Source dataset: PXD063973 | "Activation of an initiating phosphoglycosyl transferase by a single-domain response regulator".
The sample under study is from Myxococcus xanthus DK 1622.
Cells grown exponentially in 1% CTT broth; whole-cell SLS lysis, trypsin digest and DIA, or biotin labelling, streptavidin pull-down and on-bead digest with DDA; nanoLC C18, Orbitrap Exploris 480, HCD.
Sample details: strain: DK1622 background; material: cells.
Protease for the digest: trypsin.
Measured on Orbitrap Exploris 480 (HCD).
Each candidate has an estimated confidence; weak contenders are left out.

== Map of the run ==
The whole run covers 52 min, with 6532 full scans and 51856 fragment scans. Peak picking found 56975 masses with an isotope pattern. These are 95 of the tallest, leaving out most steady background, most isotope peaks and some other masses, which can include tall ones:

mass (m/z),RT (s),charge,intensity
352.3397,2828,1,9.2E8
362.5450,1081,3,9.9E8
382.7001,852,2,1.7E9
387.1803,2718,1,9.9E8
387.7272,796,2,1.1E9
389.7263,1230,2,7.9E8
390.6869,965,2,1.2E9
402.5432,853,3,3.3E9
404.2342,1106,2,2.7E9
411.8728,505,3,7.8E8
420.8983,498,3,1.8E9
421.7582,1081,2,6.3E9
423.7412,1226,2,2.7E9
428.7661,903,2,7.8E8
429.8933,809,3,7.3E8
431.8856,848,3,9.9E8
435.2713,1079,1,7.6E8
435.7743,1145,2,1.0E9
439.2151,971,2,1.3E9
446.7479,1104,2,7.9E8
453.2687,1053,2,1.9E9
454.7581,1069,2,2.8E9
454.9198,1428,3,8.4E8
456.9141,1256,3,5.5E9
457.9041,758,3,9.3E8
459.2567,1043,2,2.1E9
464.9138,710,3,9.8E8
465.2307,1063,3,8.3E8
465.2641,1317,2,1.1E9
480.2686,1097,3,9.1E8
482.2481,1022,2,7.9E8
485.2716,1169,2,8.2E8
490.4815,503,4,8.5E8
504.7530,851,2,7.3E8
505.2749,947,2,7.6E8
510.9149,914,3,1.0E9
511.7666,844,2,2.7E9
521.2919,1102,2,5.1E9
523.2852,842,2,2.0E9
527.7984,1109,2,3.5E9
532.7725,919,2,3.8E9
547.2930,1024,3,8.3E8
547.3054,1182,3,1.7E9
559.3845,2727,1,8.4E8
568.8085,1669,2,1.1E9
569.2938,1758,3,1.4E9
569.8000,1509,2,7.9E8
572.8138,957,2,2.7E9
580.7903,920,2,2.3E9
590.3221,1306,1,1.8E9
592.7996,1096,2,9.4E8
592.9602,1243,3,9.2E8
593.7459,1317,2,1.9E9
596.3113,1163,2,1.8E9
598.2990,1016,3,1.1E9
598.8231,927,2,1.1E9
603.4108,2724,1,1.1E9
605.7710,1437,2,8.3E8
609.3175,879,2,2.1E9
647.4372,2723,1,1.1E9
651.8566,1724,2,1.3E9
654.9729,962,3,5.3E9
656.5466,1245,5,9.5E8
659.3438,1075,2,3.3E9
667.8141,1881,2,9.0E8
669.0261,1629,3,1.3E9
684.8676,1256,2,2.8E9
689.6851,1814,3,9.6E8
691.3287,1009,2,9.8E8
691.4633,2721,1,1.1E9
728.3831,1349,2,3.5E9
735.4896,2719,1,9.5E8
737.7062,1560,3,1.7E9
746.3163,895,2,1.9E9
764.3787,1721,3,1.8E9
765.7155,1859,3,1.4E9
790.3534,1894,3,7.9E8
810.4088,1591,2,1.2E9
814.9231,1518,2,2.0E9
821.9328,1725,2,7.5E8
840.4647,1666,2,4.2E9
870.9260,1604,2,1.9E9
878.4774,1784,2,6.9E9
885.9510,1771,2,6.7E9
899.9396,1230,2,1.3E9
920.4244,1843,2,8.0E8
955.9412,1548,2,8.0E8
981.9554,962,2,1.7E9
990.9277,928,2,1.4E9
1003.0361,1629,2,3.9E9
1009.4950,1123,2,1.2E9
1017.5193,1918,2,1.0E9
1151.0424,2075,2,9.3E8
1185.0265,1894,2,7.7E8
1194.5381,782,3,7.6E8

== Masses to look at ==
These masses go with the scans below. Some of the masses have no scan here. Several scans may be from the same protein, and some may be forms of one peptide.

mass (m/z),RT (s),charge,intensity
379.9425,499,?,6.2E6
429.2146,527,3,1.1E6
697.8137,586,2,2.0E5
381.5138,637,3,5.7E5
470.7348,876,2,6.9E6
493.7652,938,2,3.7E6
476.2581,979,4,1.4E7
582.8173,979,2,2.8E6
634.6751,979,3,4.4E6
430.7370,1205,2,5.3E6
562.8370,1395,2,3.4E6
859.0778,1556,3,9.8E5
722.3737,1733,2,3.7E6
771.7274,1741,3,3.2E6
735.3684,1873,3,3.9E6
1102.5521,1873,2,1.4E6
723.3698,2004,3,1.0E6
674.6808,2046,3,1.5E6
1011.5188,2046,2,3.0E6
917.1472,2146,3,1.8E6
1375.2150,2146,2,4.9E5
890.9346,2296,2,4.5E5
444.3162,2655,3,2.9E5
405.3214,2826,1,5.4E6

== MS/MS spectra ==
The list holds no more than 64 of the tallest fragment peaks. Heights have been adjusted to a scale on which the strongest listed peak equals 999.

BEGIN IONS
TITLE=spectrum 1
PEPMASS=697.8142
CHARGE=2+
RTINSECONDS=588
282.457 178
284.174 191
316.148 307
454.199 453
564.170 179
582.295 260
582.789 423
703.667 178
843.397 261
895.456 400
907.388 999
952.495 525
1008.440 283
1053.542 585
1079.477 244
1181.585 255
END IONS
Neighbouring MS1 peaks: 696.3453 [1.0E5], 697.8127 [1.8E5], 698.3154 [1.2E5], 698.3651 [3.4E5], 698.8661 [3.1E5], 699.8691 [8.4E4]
Peaks accounted for: y8+ 907.388, y8++ 454.199, y9+ +T 1008.440, y10+ +A 1079.477, b3+ +TDV 316.148, y8-CH4SO+ 843.397
Peptide candidates:
  TDVATPM(+15.99)TGDSQR [0.90]
Protein: Kinesin (MXAN_3009, Q1D805)

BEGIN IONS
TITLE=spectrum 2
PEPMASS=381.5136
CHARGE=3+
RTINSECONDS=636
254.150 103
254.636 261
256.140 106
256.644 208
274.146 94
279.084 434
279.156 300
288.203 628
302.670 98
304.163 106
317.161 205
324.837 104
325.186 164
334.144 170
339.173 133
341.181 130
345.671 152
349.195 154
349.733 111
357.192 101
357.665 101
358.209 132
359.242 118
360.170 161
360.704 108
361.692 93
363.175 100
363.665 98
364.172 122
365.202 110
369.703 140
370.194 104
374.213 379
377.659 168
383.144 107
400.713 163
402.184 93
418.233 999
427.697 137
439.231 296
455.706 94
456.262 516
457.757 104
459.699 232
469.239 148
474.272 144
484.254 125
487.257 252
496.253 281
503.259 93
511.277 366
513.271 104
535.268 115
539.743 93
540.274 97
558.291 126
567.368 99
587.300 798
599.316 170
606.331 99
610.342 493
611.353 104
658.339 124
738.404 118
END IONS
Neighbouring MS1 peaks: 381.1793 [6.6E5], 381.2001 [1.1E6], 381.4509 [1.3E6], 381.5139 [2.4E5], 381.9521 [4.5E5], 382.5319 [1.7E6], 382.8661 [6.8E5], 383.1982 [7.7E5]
Peaks accounted for: y4+ 374.213, y5+ +H 511.277, y5++ 256.140, y6+ +V 610.342, y7+ +Q 738.404, y7++ 369.703, y8++ +P 418.233, y8+++ 279.156, y4-NH3+ 357.192, internal PQV 325.186
Peptide candidates:
  C(+57.02)M(+15.99)PQVHGAAR [0.90]
Protein: Histidine ammonia-lyase (hutH, Q1D6R1)

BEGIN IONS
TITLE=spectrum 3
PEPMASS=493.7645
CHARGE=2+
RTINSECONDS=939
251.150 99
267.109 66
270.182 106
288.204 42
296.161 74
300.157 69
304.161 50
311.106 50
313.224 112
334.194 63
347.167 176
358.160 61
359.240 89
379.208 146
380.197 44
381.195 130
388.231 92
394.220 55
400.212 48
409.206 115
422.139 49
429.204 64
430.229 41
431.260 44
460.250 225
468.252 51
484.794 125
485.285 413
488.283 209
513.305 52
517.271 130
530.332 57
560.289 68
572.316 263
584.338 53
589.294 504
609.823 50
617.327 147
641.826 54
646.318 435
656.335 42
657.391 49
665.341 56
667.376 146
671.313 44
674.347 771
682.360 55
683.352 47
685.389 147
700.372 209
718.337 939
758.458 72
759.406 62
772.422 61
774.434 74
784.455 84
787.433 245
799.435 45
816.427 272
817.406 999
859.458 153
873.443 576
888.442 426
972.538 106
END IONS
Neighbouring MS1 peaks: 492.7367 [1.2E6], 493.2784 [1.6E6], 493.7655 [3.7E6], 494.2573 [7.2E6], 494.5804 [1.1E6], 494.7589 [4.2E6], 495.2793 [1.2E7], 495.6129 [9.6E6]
Peaks accounted for: y2+ +ER 304.161, y4+ +NV 517.271, y5+ +E 646.318, y6+ +I 759.406, y6++ 380.197, y7+ +G 816.427, y8+ +G 873.443
Peptide candidates:
  LGGIENVER [0.99]
Protein: Transporter, MotA/TolQ/ExbB proton channel family (MXAN_5753, Q1D0D3)
Apparently also in the isolation window: AQYM(+15.99)ISDDKIGPK/3 at m/z 494.58, with y6+ 657.391, y7+ 772.422, y8+ 859.458, y9+ 972.538

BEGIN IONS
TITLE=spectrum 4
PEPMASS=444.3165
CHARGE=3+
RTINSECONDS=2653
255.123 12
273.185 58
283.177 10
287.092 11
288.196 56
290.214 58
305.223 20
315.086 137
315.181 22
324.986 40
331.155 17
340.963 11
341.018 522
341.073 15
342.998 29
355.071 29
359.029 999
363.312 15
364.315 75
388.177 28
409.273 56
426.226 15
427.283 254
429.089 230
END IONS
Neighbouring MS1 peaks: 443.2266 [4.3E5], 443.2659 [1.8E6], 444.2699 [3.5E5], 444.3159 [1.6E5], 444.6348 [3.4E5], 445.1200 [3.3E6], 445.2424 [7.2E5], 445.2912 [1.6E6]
Peaks accounted for: none made
Peptide candidates: unidentified

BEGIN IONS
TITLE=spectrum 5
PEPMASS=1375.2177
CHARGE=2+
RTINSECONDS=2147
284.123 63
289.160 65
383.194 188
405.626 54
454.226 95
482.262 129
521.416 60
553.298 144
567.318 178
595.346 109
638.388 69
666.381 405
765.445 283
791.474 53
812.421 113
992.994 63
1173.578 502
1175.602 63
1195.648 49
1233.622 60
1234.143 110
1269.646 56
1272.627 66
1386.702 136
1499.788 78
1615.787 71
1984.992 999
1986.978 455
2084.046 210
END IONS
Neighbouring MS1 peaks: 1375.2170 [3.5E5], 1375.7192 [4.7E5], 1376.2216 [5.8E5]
Peaks accounted for: y3+ +GGR 289.160, y11+ 1173.578, y12+ +V 1272.627, y13+ +N 1386.702, y14+ +L 1499.788, y19+ 1984.992, y19++ 992.994, y20+ +V 2084.046, y24++ 1233.622, b6+ 567.318, b7+ +V 666.381, b8+ +V 765.445, a7+ 638.388, internal APD 284.123, internal VAPD 383.194, internal PDAVV 482.262
Peptide candidates:
  LVAPDAVVPSSVDLNVPDTLTLEDGGR [0.90]
Protein: Lipoprotein (MXAN_1477, Q1DC89)

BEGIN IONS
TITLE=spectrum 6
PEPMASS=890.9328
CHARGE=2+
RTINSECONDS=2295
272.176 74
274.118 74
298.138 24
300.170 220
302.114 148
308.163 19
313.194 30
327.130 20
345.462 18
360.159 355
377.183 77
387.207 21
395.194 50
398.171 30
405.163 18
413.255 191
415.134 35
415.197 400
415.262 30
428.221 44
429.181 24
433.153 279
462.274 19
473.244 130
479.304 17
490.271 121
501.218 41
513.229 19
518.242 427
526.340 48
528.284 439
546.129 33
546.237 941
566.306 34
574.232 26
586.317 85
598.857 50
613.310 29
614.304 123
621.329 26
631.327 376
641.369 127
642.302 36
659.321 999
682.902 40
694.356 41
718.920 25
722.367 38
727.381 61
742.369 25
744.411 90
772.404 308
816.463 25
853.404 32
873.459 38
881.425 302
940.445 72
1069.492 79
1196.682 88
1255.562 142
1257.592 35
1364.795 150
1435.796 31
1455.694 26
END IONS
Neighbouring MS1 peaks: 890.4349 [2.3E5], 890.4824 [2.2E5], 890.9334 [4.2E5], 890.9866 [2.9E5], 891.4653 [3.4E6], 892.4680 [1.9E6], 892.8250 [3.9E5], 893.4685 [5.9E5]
Peaks accounted for: y4+ 490.271, y5+ +M 621.329, y6+ +T 722.367, y7+ +M 853.404, y8+ +S 940.445, y9+ +E 1069.492, y10+ +W 1255.562, y12+ +SL 1455.694, y4-NH3+ 473.244, b3-NH3+ 308.163, b4-NH3+ 395.194, b6-NH3+ 694.356, precursor-H2O++ 881.425
Peptide candidates:
  QPVSLWESMTMPFAR picked at isotope +1 [0.70]
  QPVSLWEAM(+15.99)TMPFAR picked at isotope +1 [0.20]
Protein: Kinesin (MXAN_3009, Q1D805), if the peptide is right

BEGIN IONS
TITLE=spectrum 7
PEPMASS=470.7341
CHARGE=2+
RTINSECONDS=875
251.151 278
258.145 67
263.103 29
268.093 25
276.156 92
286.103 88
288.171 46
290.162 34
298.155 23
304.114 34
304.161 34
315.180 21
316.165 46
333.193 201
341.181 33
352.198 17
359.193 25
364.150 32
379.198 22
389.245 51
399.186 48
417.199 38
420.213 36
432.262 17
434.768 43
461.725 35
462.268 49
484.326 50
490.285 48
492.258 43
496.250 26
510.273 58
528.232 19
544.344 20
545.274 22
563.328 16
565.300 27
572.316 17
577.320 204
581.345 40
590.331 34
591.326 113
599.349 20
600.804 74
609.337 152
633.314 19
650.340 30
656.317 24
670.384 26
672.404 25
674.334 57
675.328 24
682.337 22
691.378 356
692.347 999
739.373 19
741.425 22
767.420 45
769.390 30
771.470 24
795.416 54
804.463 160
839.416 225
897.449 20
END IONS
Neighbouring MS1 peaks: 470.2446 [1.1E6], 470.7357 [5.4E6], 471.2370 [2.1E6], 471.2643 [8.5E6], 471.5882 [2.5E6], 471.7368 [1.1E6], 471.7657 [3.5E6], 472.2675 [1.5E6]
Peaks accounted for: y2+ +EK 276.156, y4+ +TL 490.285, y5+ +S 577.320, y6+ +D 692.347, y7+ +F 839.416, y7++ 420.213, b3+ +TFD 364.150, y2-H2O+ 258.145, y6-H2O+ 674.334, y6-NH3+ 675.328, precursor-H2O++ 461.725, internal FD 263.103, internal DST-H2O 286.103, internal DST 304.114, internal DSTL 417.199
Peptide candidates:
  TFDSTLEK [0.99]
Protein: Kinesin (MXAN_3009, Q1D805)

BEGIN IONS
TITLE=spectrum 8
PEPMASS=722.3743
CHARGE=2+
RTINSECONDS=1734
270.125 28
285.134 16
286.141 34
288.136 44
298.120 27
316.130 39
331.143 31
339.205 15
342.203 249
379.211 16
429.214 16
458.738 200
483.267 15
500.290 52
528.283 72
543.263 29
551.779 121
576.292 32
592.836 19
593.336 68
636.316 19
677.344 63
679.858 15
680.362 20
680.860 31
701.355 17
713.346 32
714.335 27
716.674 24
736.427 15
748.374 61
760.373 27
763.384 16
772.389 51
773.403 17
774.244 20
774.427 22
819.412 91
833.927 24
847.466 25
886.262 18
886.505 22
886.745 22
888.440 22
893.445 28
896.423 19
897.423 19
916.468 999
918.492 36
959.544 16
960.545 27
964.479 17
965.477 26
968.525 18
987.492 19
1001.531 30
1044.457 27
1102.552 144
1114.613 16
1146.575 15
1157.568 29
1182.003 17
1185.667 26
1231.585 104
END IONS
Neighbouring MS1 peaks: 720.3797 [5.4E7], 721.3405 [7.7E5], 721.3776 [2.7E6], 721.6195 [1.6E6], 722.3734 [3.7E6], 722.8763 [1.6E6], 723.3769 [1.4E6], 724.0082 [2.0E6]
Peaks accounted for: y5+ 576.292, y6+ +T 677.344, y7+ +A 748.374, y8+ +A 819.412, y9+ +P 916.468, y9++ 458.738, y10+ +W 1102.552, y10++ 551.779, y11+ +E 1231.585, b3+ +VLE 342.203, b4+ +W 528.283, y10-NH3++ 543.263, a4+ 500.290, internal EW-CO 288.136, internal EW-H2O 298.120, internal EW 316.130, internal LEW 429.214
Peptide candidates:
  VLEWPAATC(+57.02)ALGR [0.99]
Protein: Lipoprotein (MXAN_1477, Q1DC89)

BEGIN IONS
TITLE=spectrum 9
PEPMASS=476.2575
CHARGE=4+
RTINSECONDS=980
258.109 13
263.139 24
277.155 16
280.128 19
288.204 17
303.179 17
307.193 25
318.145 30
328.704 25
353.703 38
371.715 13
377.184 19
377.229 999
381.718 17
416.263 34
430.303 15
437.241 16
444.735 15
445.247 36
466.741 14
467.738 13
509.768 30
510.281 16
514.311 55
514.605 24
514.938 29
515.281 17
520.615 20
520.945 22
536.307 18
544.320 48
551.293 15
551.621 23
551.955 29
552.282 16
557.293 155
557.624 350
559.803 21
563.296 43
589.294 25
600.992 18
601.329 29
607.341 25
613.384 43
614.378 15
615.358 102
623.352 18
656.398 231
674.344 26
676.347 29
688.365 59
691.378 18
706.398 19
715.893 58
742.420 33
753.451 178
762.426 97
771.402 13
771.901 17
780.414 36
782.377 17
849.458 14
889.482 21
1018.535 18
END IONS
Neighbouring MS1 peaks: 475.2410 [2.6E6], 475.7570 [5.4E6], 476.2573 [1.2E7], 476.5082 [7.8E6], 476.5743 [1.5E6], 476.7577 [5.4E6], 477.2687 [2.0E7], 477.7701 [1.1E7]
Peaks accounted for: y5+ 514.311, y6+ +V 613.384, y6++ 307.193, y7+ +E 742.420, y7++ 371.715, y8+ +F 889.482, y8++ 445.247, y9+ +E 1018.535, y9++ 509.768, y11++ +KV 623.352, y13++ +GQ 715.893, y14++ +E 780.414, y14+++ 520.615, y15+++ +Q 563.296, y16+++ +L 600.992, y14-H2O++ 771.402, y14-NH3++ 771.901, y14+++ isotope 520.945, y16+++ isotope 601.329
Peptide candidates:
  TLQEGQKVEFEVGRGPK [0.90]
Protein: Cold-shock protein CspC (cspC, Q1DEI3)
Apparently also in the isolation window: TSFAQLQR/2 at m/z 475.76, with y2+ 303.179, y3+ 416.263, y4+ 544.320, y5+ 615.358, y6+ 762.426, y7+ 849.458

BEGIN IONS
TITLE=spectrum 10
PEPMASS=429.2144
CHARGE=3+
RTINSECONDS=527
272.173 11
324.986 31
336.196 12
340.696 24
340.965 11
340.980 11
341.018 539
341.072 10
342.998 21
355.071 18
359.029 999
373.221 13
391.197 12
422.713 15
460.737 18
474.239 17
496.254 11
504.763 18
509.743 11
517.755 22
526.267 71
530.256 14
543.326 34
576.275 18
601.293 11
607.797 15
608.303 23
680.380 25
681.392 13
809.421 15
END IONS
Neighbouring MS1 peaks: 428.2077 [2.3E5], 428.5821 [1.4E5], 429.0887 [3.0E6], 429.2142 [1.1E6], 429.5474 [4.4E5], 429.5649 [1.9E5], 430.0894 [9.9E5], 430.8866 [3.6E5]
Peaks accounted for: y2+ +PR 272.173, y3+ +T 373.221, y5+ +GI 543.326, y6+ +H 680.380, y6++ 340.696, y7+ +E 809.421, y9++ +NQ 526.267, y10++ +Y 607.797, y8-NH3++ 460.737, y9-NH3++ 517.755
Peptide candidates:
  AYNQEHGITPR [0.90]
Protein: UvrABC system protein B (uvrB, Q1D922)

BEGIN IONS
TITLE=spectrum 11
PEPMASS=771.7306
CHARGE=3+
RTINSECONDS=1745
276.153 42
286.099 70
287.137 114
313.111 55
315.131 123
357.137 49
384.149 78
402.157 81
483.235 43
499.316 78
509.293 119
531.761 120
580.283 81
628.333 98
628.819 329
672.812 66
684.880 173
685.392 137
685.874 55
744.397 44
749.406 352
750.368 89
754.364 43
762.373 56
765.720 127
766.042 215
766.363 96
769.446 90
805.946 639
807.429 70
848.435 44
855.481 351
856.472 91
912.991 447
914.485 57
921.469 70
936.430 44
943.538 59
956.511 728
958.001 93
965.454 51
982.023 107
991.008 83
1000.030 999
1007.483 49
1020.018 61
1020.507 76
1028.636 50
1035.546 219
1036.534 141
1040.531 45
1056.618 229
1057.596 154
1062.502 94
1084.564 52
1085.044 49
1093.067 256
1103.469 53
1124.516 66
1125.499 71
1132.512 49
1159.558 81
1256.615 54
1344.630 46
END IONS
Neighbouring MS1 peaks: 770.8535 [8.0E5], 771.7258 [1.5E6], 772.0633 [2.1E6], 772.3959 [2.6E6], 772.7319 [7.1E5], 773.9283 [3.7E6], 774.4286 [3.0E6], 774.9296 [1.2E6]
Peaks accounted for: y11++ 628.333, y12++ +L 684.880, y13++ +E 749.406, y14++ +L 805.946, y15++ +V 855.481, y16++ +D 912.991, y17++ +S 956.511, y18++ +S 1000.030, y19++ +A 1035.546, y20++ +D 1093.067, b4+ 315.131, b5+ +S 402.157, y18-H2O++ 991.008, y20-NH3++ 1084.564, b5-H2O+ 384.149, a4+ 287.137, precursor-H2O+++ 765.720, precursor-NH3+++ 766.042
Peptide candidates:
  GADASSDVLELNALSEEARPLR [0.90]
Protein: Kinesin (MXAN_3009, Q1D805)

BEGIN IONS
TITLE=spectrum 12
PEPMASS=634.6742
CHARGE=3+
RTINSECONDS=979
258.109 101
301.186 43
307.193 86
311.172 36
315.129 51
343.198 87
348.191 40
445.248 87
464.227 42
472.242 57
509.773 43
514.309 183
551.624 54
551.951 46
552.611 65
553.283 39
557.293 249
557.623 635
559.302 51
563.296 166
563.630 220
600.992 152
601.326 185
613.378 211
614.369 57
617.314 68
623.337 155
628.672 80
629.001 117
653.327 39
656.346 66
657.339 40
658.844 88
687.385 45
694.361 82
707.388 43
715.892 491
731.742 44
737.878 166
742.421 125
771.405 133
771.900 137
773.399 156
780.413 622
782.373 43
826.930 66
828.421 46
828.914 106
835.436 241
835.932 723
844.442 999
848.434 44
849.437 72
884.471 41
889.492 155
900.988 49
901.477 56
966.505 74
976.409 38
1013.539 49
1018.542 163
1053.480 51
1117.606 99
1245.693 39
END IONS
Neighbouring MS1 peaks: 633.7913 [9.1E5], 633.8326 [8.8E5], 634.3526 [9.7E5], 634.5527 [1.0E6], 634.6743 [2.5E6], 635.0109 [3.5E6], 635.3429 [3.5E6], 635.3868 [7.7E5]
The same neutral mass as scan 9, at another charge and at about the same time. The peaks in common include that scan's y8+, y8++, y9+, y9++, y13++, y14++, y15+++ and y16+++.
Peaks accounted for: y3+ +GPK 301.186, y5+ +GR 514.309, y6+ +V 613.378, y6++ 307.193, y7+ +E 742.421, y8+ +F 889.492, y8++ 445.248, y9+ +E 1018.542, y9++ 509.773, y10+ +V 1117.606, y10++ 559.302, y11+ +K 1245.693, y12++ +Q 687.385, y13++ +G 715.892, y14++ +E 780.413, y15++ +Q 844.442, y15+++ 563.296, y16++ +L 900.988, y16+++ 600.992, b3+ +TLQ 343.198, b4+ +E 472.242, b8+ 884.471, b9+ +E 1013.539, y13-NH3++ 707.388, y14-H2O++ 771.405, y14-NH3++ 771.900, y15-H2O++ 835.436, y15-NH3++ 835.932, precursor-H2O+++ 628.672, precursor-NH3+++ 629.001, internal QE 258.109, internal QEG 315.129, y15+++ isotope 563.630, y16+++ isotope 601.326
Peptide candidates:
  TLQEGQKVEFEVGRGPK [0.99]
Protein: Cold-shock protein CspC (cspC, Q1DEI3)

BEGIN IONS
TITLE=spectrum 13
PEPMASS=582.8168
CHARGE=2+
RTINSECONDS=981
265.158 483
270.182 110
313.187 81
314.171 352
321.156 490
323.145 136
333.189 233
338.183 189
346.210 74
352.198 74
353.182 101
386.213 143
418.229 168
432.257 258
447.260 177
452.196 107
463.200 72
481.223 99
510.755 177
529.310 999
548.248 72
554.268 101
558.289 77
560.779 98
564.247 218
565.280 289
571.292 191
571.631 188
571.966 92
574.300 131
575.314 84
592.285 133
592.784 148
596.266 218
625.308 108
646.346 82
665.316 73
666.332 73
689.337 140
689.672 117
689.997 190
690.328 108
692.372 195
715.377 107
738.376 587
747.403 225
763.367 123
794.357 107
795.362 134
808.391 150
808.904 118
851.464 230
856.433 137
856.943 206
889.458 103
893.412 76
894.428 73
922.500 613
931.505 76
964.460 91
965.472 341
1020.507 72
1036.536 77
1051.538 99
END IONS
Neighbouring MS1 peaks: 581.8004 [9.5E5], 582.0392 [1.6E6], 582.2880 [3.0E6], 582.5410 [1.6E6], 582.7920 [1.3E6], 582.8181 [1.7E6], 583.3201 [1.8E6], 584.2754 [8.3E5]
Peaks accounted for: y3+ +AQK 346.210, y4+ +T 447.260, y5+ +Q 575.314, y6+ +Y 738.376, y7+ +I 851.464, y8+ +A 922.500, y9+ +E 1051.538, b3+ +LEA 314.171, y5-NH3+ 558.289, precursor-NH3++ 574.300
Peptide candidates:
  LEAIYQTAQK [0.99]
Protein: Transporter, MotA/TolQ/ExbB proton channel family (MXAN_5753, Q1D0D3)
Apparently also in the isolation window: QIQEDPWHRADEKYPVGTR/4 at m/z 582.04, with y3+ 333.189, y4+ 432.257, y5+ 529.310, y6+ 692.372

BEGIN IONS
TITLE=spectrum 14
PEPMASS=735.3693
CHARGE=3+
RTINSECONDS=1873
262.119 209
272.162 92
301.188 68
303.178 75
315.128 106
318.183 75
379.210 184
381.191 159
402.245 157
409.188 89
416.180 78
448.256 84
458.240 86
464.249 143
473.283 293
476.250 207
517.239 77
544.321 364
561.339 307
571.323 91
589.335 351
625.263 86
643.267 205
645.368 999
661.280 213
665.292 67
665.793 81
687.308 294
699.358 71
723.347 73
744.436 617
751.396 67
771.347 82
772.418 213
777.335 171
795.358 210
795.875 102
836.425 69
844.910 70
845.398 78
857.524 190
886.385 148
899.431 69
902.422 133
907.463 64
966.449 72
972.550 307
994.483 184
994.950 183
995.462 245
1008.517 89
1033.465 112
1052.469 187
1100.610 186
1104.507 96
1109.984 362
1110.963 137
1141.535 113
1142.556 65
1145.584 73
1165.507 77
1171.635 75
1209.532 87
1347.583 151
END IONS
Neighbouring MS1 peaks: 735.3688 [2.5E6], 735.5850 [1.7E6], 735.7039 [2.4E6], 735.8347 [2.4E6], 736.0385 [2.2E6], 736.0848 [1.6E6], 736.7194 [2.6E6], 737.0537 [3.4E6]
Peaks accounted for: y2+ +QR 303.178, y3+ +V 402.245, y4+ +A 473.283, y5+ +A 544.321, y6+ +T 645.368, y7+ +V 744.436, y8+ +L 857.524, y9+ +D 972.550, y10+ +Q 1100.610, y11+ +A 1171.635, y14++ +PQF 772.418, b5+ 416.180, b8+ +SGT 661.280, b10+ +PQ 886.385, b11+ +F 1033.465, b12+ +A 1104.507, b14+ +QD 1347.583, b8-H2O+ 643.267, internal VTA 272.162, internal AQD 315.128, internal PQFAQD 687.308
Peptide candidates:
  ASGAESGTPQFAQDLVTAAVQR [0.99]
Protein: Lipoprotein (MXAN_1477, Q1DC89)
Apparently also in the isolation window: GFGFIAQDDGGADVFC(+57.02)HHTAIQTDGFR/4 at m/z 735.58, with b3+ 262.119, y3+ 379.210, b4+ 409.188, y6+ 723.347, y7+ 836.425, y8+ 907.463, y9+ 1008.517

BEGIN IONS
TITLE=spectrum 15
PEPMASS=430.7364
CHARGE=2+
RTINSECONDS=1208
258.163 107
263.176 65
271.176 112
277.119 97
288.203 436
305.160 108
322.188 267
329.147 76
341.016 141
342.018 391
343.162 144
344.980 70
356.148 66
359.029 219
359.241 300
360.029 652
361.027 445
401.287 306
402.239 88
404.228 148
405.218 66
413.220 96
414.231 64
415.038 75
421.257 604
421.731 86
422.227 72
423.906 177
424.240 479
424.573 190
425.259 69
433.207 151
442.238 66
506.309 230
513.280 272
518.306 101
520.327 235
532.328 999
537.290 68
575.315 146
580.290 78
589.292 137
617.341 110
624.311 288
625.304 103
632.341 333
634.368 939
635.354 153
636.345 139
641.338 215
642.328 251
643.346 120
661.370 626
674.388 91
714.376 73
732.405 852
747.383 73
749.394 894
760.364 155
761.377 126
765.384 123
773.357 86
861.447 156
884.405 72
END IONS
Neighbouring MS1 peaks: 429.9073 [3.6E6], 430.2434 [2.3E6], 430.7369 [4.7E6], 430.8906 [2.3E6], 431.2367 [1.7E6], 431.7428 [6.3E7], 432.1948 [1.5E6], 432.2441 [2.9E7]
Peaks accounted for: y2+ +LR 288.203, y3+ +I 401.287, y4+ +M 532.328, y5+ +E 661.370, y6+ +A 732.405, b4+ 329.147, y2-NH3+ 271.176, y5-H2O++ 322.188, precursor-H2O++ 421.731, precursor-NH3++ 422.227
Peptide candidates:
  GAAEMILR [0.90]
Protein: Kinesin (MXAN_3009, Q1D805)
Apparently also in the isolation window: QGLKPEEFIAR/3 at m/z 429.91, with y3+ 359.241, y4+ 506.309, y5+ 635.354, y7+ 861.447

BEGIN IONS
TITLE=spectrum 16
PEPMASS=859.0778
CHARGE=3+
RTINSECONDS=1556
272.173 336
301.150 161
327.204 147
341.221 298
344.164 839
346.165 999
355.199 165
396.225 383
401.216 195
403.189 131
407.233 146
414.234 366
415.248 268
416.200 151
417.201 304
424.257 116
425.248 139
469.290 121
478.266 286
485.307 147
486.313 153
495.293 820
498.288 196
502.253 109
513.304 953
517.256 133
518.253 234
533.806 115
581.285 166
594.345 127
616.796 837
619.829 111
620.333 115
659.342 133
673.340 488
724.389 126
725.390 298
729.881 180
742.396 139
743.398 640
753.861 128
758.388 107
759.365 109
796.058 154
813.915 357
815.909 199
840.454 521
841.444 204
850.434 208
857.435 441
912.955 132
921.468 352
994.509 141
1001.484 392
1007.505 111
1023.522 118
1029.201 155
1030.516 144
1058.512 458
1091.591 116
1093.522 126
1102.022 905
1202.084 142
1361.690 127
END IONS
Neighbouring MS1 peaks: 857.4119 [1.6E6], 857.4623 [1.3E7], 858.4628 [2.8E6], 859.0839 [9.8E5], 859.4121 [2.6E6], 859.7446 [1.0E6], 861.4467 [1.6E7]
Peaks accounted for: y2+ +PR 272.173, y3+ +E 401.216, y8++ 498.288, y9++ +A 533.806, y11++ +GD 619.829, y15++ 813.915, y16++ +S 857.435, y17++ +Q 921.468, y18++ +C(+57.02) 1001.484, y19++ +N 1058.512, y20++ +S 1102.022, y22++ +SI 1202.084, b20++ 1030.516, y17-NH3++ 912.955, b4-H2O+ 355.199, y11++ isotope 620.333
Peptide candidates:
  ATSISNC(+57.02)QSGTMVGDALRLPDEPR [0.99]
Protein: Lipoprotein (MXAN_1477, Q1DC89)

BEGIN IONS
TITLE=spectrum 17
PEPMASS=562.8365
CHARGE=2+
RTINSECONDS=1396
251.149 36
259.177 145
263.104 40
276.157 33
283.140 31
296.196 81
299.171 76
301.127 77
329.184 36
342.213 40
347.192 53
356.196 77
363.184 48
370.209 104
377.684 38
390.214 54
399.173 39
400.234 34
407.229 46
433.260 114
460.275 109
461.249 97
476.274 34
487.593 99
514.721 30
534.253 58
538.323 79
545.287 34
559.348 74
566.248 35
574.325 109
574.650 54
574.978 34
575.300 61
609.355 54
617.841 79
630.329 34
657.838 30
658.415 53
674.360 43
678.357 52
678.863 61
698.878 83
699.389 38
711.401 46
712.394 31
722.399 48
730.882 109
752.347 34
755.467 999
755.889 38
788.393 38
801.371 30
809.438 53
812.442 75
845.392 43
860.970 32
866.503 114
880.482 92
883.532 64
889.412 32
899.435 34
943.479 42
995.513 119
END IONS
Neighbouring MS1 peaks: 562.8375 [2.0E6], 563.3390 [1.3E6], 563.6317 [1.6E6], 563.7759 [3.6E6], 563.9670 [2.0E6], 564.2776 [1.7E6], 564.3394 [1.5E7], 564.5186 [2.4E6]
Peaks accounted for: y3+ +EAK 347.192, y4+ +L 460.275, y5+ +V 559.348, y6+ +V 658.415, y7+ +P 755.467, y8+ +Q 883.532, b4+ 370.209, y3-H2O+ 329.184, y8-NH3+ 866.503, y8-H2O++ 433.260, a4+ 342.213, internal PVV 296.196, internal GLQ 299.171, internal PVVLE 538.323
Peptide candidates:
  AGLQPVVLEAK [0.99]
Protein: Histidine ammonia-lyase (hutH, Q1D6R1)
Apparently also in the isolation window: GSIYHSHSFDATMTHIAGWK/4 at m/z 562.27, with y3+ 390.214, y4+ 461.249, y7+ 812.442, y8+ 943.479

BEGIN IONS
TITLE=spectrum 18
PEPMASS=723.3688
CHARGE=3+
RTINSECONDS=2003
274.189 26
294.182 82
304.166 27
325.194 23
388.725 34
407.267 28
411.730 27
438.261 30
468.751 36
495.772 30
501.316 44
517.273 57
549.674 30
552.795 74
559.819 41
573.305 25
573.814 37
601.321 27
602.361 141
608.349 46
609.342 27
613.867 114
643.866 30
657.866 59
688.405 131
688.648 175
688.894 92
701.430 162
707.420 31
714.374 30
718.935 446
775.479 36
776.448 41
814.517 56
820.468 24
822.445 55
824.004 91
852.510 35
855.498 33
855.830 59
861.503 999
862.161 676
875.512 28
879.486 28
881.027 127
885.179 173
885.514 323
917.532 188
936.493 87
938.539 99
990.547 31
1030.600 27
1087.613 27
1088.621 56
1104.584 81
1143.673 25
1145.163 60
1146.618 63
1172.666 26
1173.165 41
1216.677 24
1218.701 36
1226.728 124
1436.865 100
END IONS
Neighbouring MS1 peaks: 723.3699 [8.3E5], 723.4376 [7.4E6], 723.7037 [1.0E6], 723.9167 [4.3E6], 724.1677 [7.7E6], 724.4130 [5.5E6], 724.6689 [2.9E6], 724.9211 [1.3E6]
Peaks accounted for: y2+ +VR 274.189, y4+ +QV 501.316, y5+ +T 602.361, y6+ +V 701.430, y7+ +I 814.517, y10+ +SDA 1087.613, b3+ +GVF 304.166
Peptide candidates:
  GVFYDVDGVESDAIVTQVVR [0.90]
Protein: Kinesin (MXAN_3009, Q1D805)

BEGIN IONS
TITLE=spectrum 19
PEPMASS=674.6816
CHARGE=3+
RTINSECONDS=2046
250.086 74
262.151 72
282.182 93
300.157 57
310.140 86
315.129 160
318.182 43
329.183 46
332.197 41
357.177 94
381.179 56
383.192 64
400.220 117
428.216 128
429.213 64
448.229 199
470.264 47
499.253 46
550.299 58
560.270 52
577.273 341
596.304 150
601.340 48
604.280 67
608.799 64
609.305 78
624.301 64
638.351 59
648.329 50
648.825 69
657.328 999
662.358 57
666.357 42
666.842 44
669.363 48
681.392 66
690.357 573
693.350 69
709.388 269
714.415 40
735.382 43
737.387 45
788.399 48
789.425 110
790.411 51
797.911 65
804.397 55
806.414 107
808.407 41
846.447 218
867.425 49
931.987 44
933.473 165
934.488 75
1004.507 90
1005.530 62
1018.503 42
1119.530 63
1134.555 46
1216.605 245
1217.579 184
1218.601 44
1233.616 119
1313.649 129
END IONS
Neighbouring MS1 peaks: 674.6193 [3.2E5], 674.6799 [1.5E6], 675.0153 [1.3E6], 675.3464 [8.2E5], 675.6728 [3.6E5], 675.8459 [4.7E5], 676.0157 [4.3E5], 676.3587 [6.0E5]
Peaks accounted for: y2+ +SR 262.151, y3+ +W 448.229, y4+ +E 577.273, y5+ +L 690.357, y6+ +V 789.425, y7+ +G 846.447, y8+ +S 933.473, y9+ +A 1004.507, y10+ +D 1119.530, y10++ 560.270, y11+ +P 1216.605, y11++ 608.799, y12+ +P 1313.649, y12++ 657.328, y15++ +PIA 797.911, b4+ 315.129, b5+ +L 428.216, b7+ +PI 638.351, b8+ +A 709.388, b14+ 1233.616, y12-H2O++ 648.329, a5+ 400.220, a8+ 681.392, internal PIA 282.182, internal PPD 310.140, internal AGDL 357.177, internal APPD 381.179, internal GDLP 383.192, internal LEW 429.213, y11++ isotope 609.305, y12-H2O++ isotope 648.825
Peptide candidates:
  AAGDLPIAPPDASGVLEWSR [0.99]
Protein: Kinesin (MXAN_3009, Q1D805)

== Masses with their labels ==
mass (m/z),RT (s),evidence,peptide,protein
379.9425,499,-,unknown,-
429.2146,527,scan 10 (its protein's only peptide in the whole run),AYNQEHGITPR,uvrB (rests on one peptide)
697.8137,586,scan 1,TDVATPM(+15.99)TGDSQR,Kinesin (Q1D805)
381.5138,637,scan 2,C(+57.02)M(+15.99)PQVHGAAR,hutH
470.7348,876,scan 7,TFDSTLEK,Kinesin (Q1D805)
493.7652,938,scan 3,LGGIENVER,"Transporter, MotA/TolQ/ExbB proton channel family (Q1D0D3)"
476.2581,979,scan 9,TLQEGQKVEFEVGRGPK,cspC
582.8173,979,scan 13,LEAIYQTAQK,"Transporter, MotA/TolQ/ExbB proton channel family (Q1D0D3)"
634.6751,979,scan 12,TLQEGQKVEFEVGRGPK,cspC
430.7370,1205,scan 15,GAAEMILR,Kinesin (Q1D805)
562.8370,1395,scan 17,AGLQPVVLEAK,hutH
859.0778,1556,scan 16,ATSISNC(+57.02)QSGTMVGDALRLPDEPR,Lipoprotein (Q1DC89)
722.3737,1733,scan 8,VLEWPAATC(+57.02)ALGR,Lipoprotein (Q1DC89)
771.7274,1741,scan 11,GADASSDVLELNALSEEARPLR,Kinesin (Q1D805)
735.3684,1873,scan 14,ASGAESGTPQFAQDLVTAAVQR,Lipoprotein (Q1DC89)
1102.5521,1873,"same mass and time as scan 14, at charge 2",ASGAESGTPQFAQDLVTAAVQR,Lipoprotein (Q1DC89)
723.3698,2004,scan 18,GVFYDVDGVESDAIVTQVVR,Kinesin (Q1D805)
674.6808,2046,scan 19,AAGDLPIAPPDASGVLEWSR,Kinesin (Q1D805)
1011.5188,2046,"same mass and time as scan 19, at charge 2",AAGDLPIAPPDASGVLEWSR,Kinesin (Q1D805)
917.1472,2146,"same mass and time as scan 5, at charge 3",LVAPDAVVPSSVDLNVPDTLTLEDGGR,Lipoprotein (Q1DC89)
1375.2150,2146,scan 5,LVAPDAVVPSSVDLNVPDTLTLEDGGR,Lipoprotein (Q1DC89)
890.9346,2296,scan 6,QPVSLWESMTMPFAR picked at isotope +1 (uncertain),"Kinesin (Q1D805), if the peptide is right"
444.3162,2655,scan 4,unknown,-
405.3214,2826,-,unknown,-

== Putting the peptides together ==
- Scans 1, 7, 11, 15, 18 and 19: 6 peptides of Kinesin (MXAN_3009, Q1D805). These scans cover residues 90-119, 270-289, 304-316, 483-502 and 536-543 of its 760 residues. Scan 6 may belong here too.
- Scans 2 and 17: 2 peptides of Histidine ammonia-lyase (hutH, Q1D6R1). These scans cover residues 181-191 and 286-295 of its 508 residues.
- Scans 3 and 13: 2 peptides of Transporter, MotA/TolQ/ExbB proton channel family (MXAN_5753, Q1D0D3). These scans cover residues 70-79 and 115-123 of its 236 residues.
- Scans 5, 8, 14 and 16: 4 peptides of Lipoprotein (MXAN_1477, Q1DC89). These scans cover residues 122-143, 186-209, 256-282 and 320-332 of its 371 residues.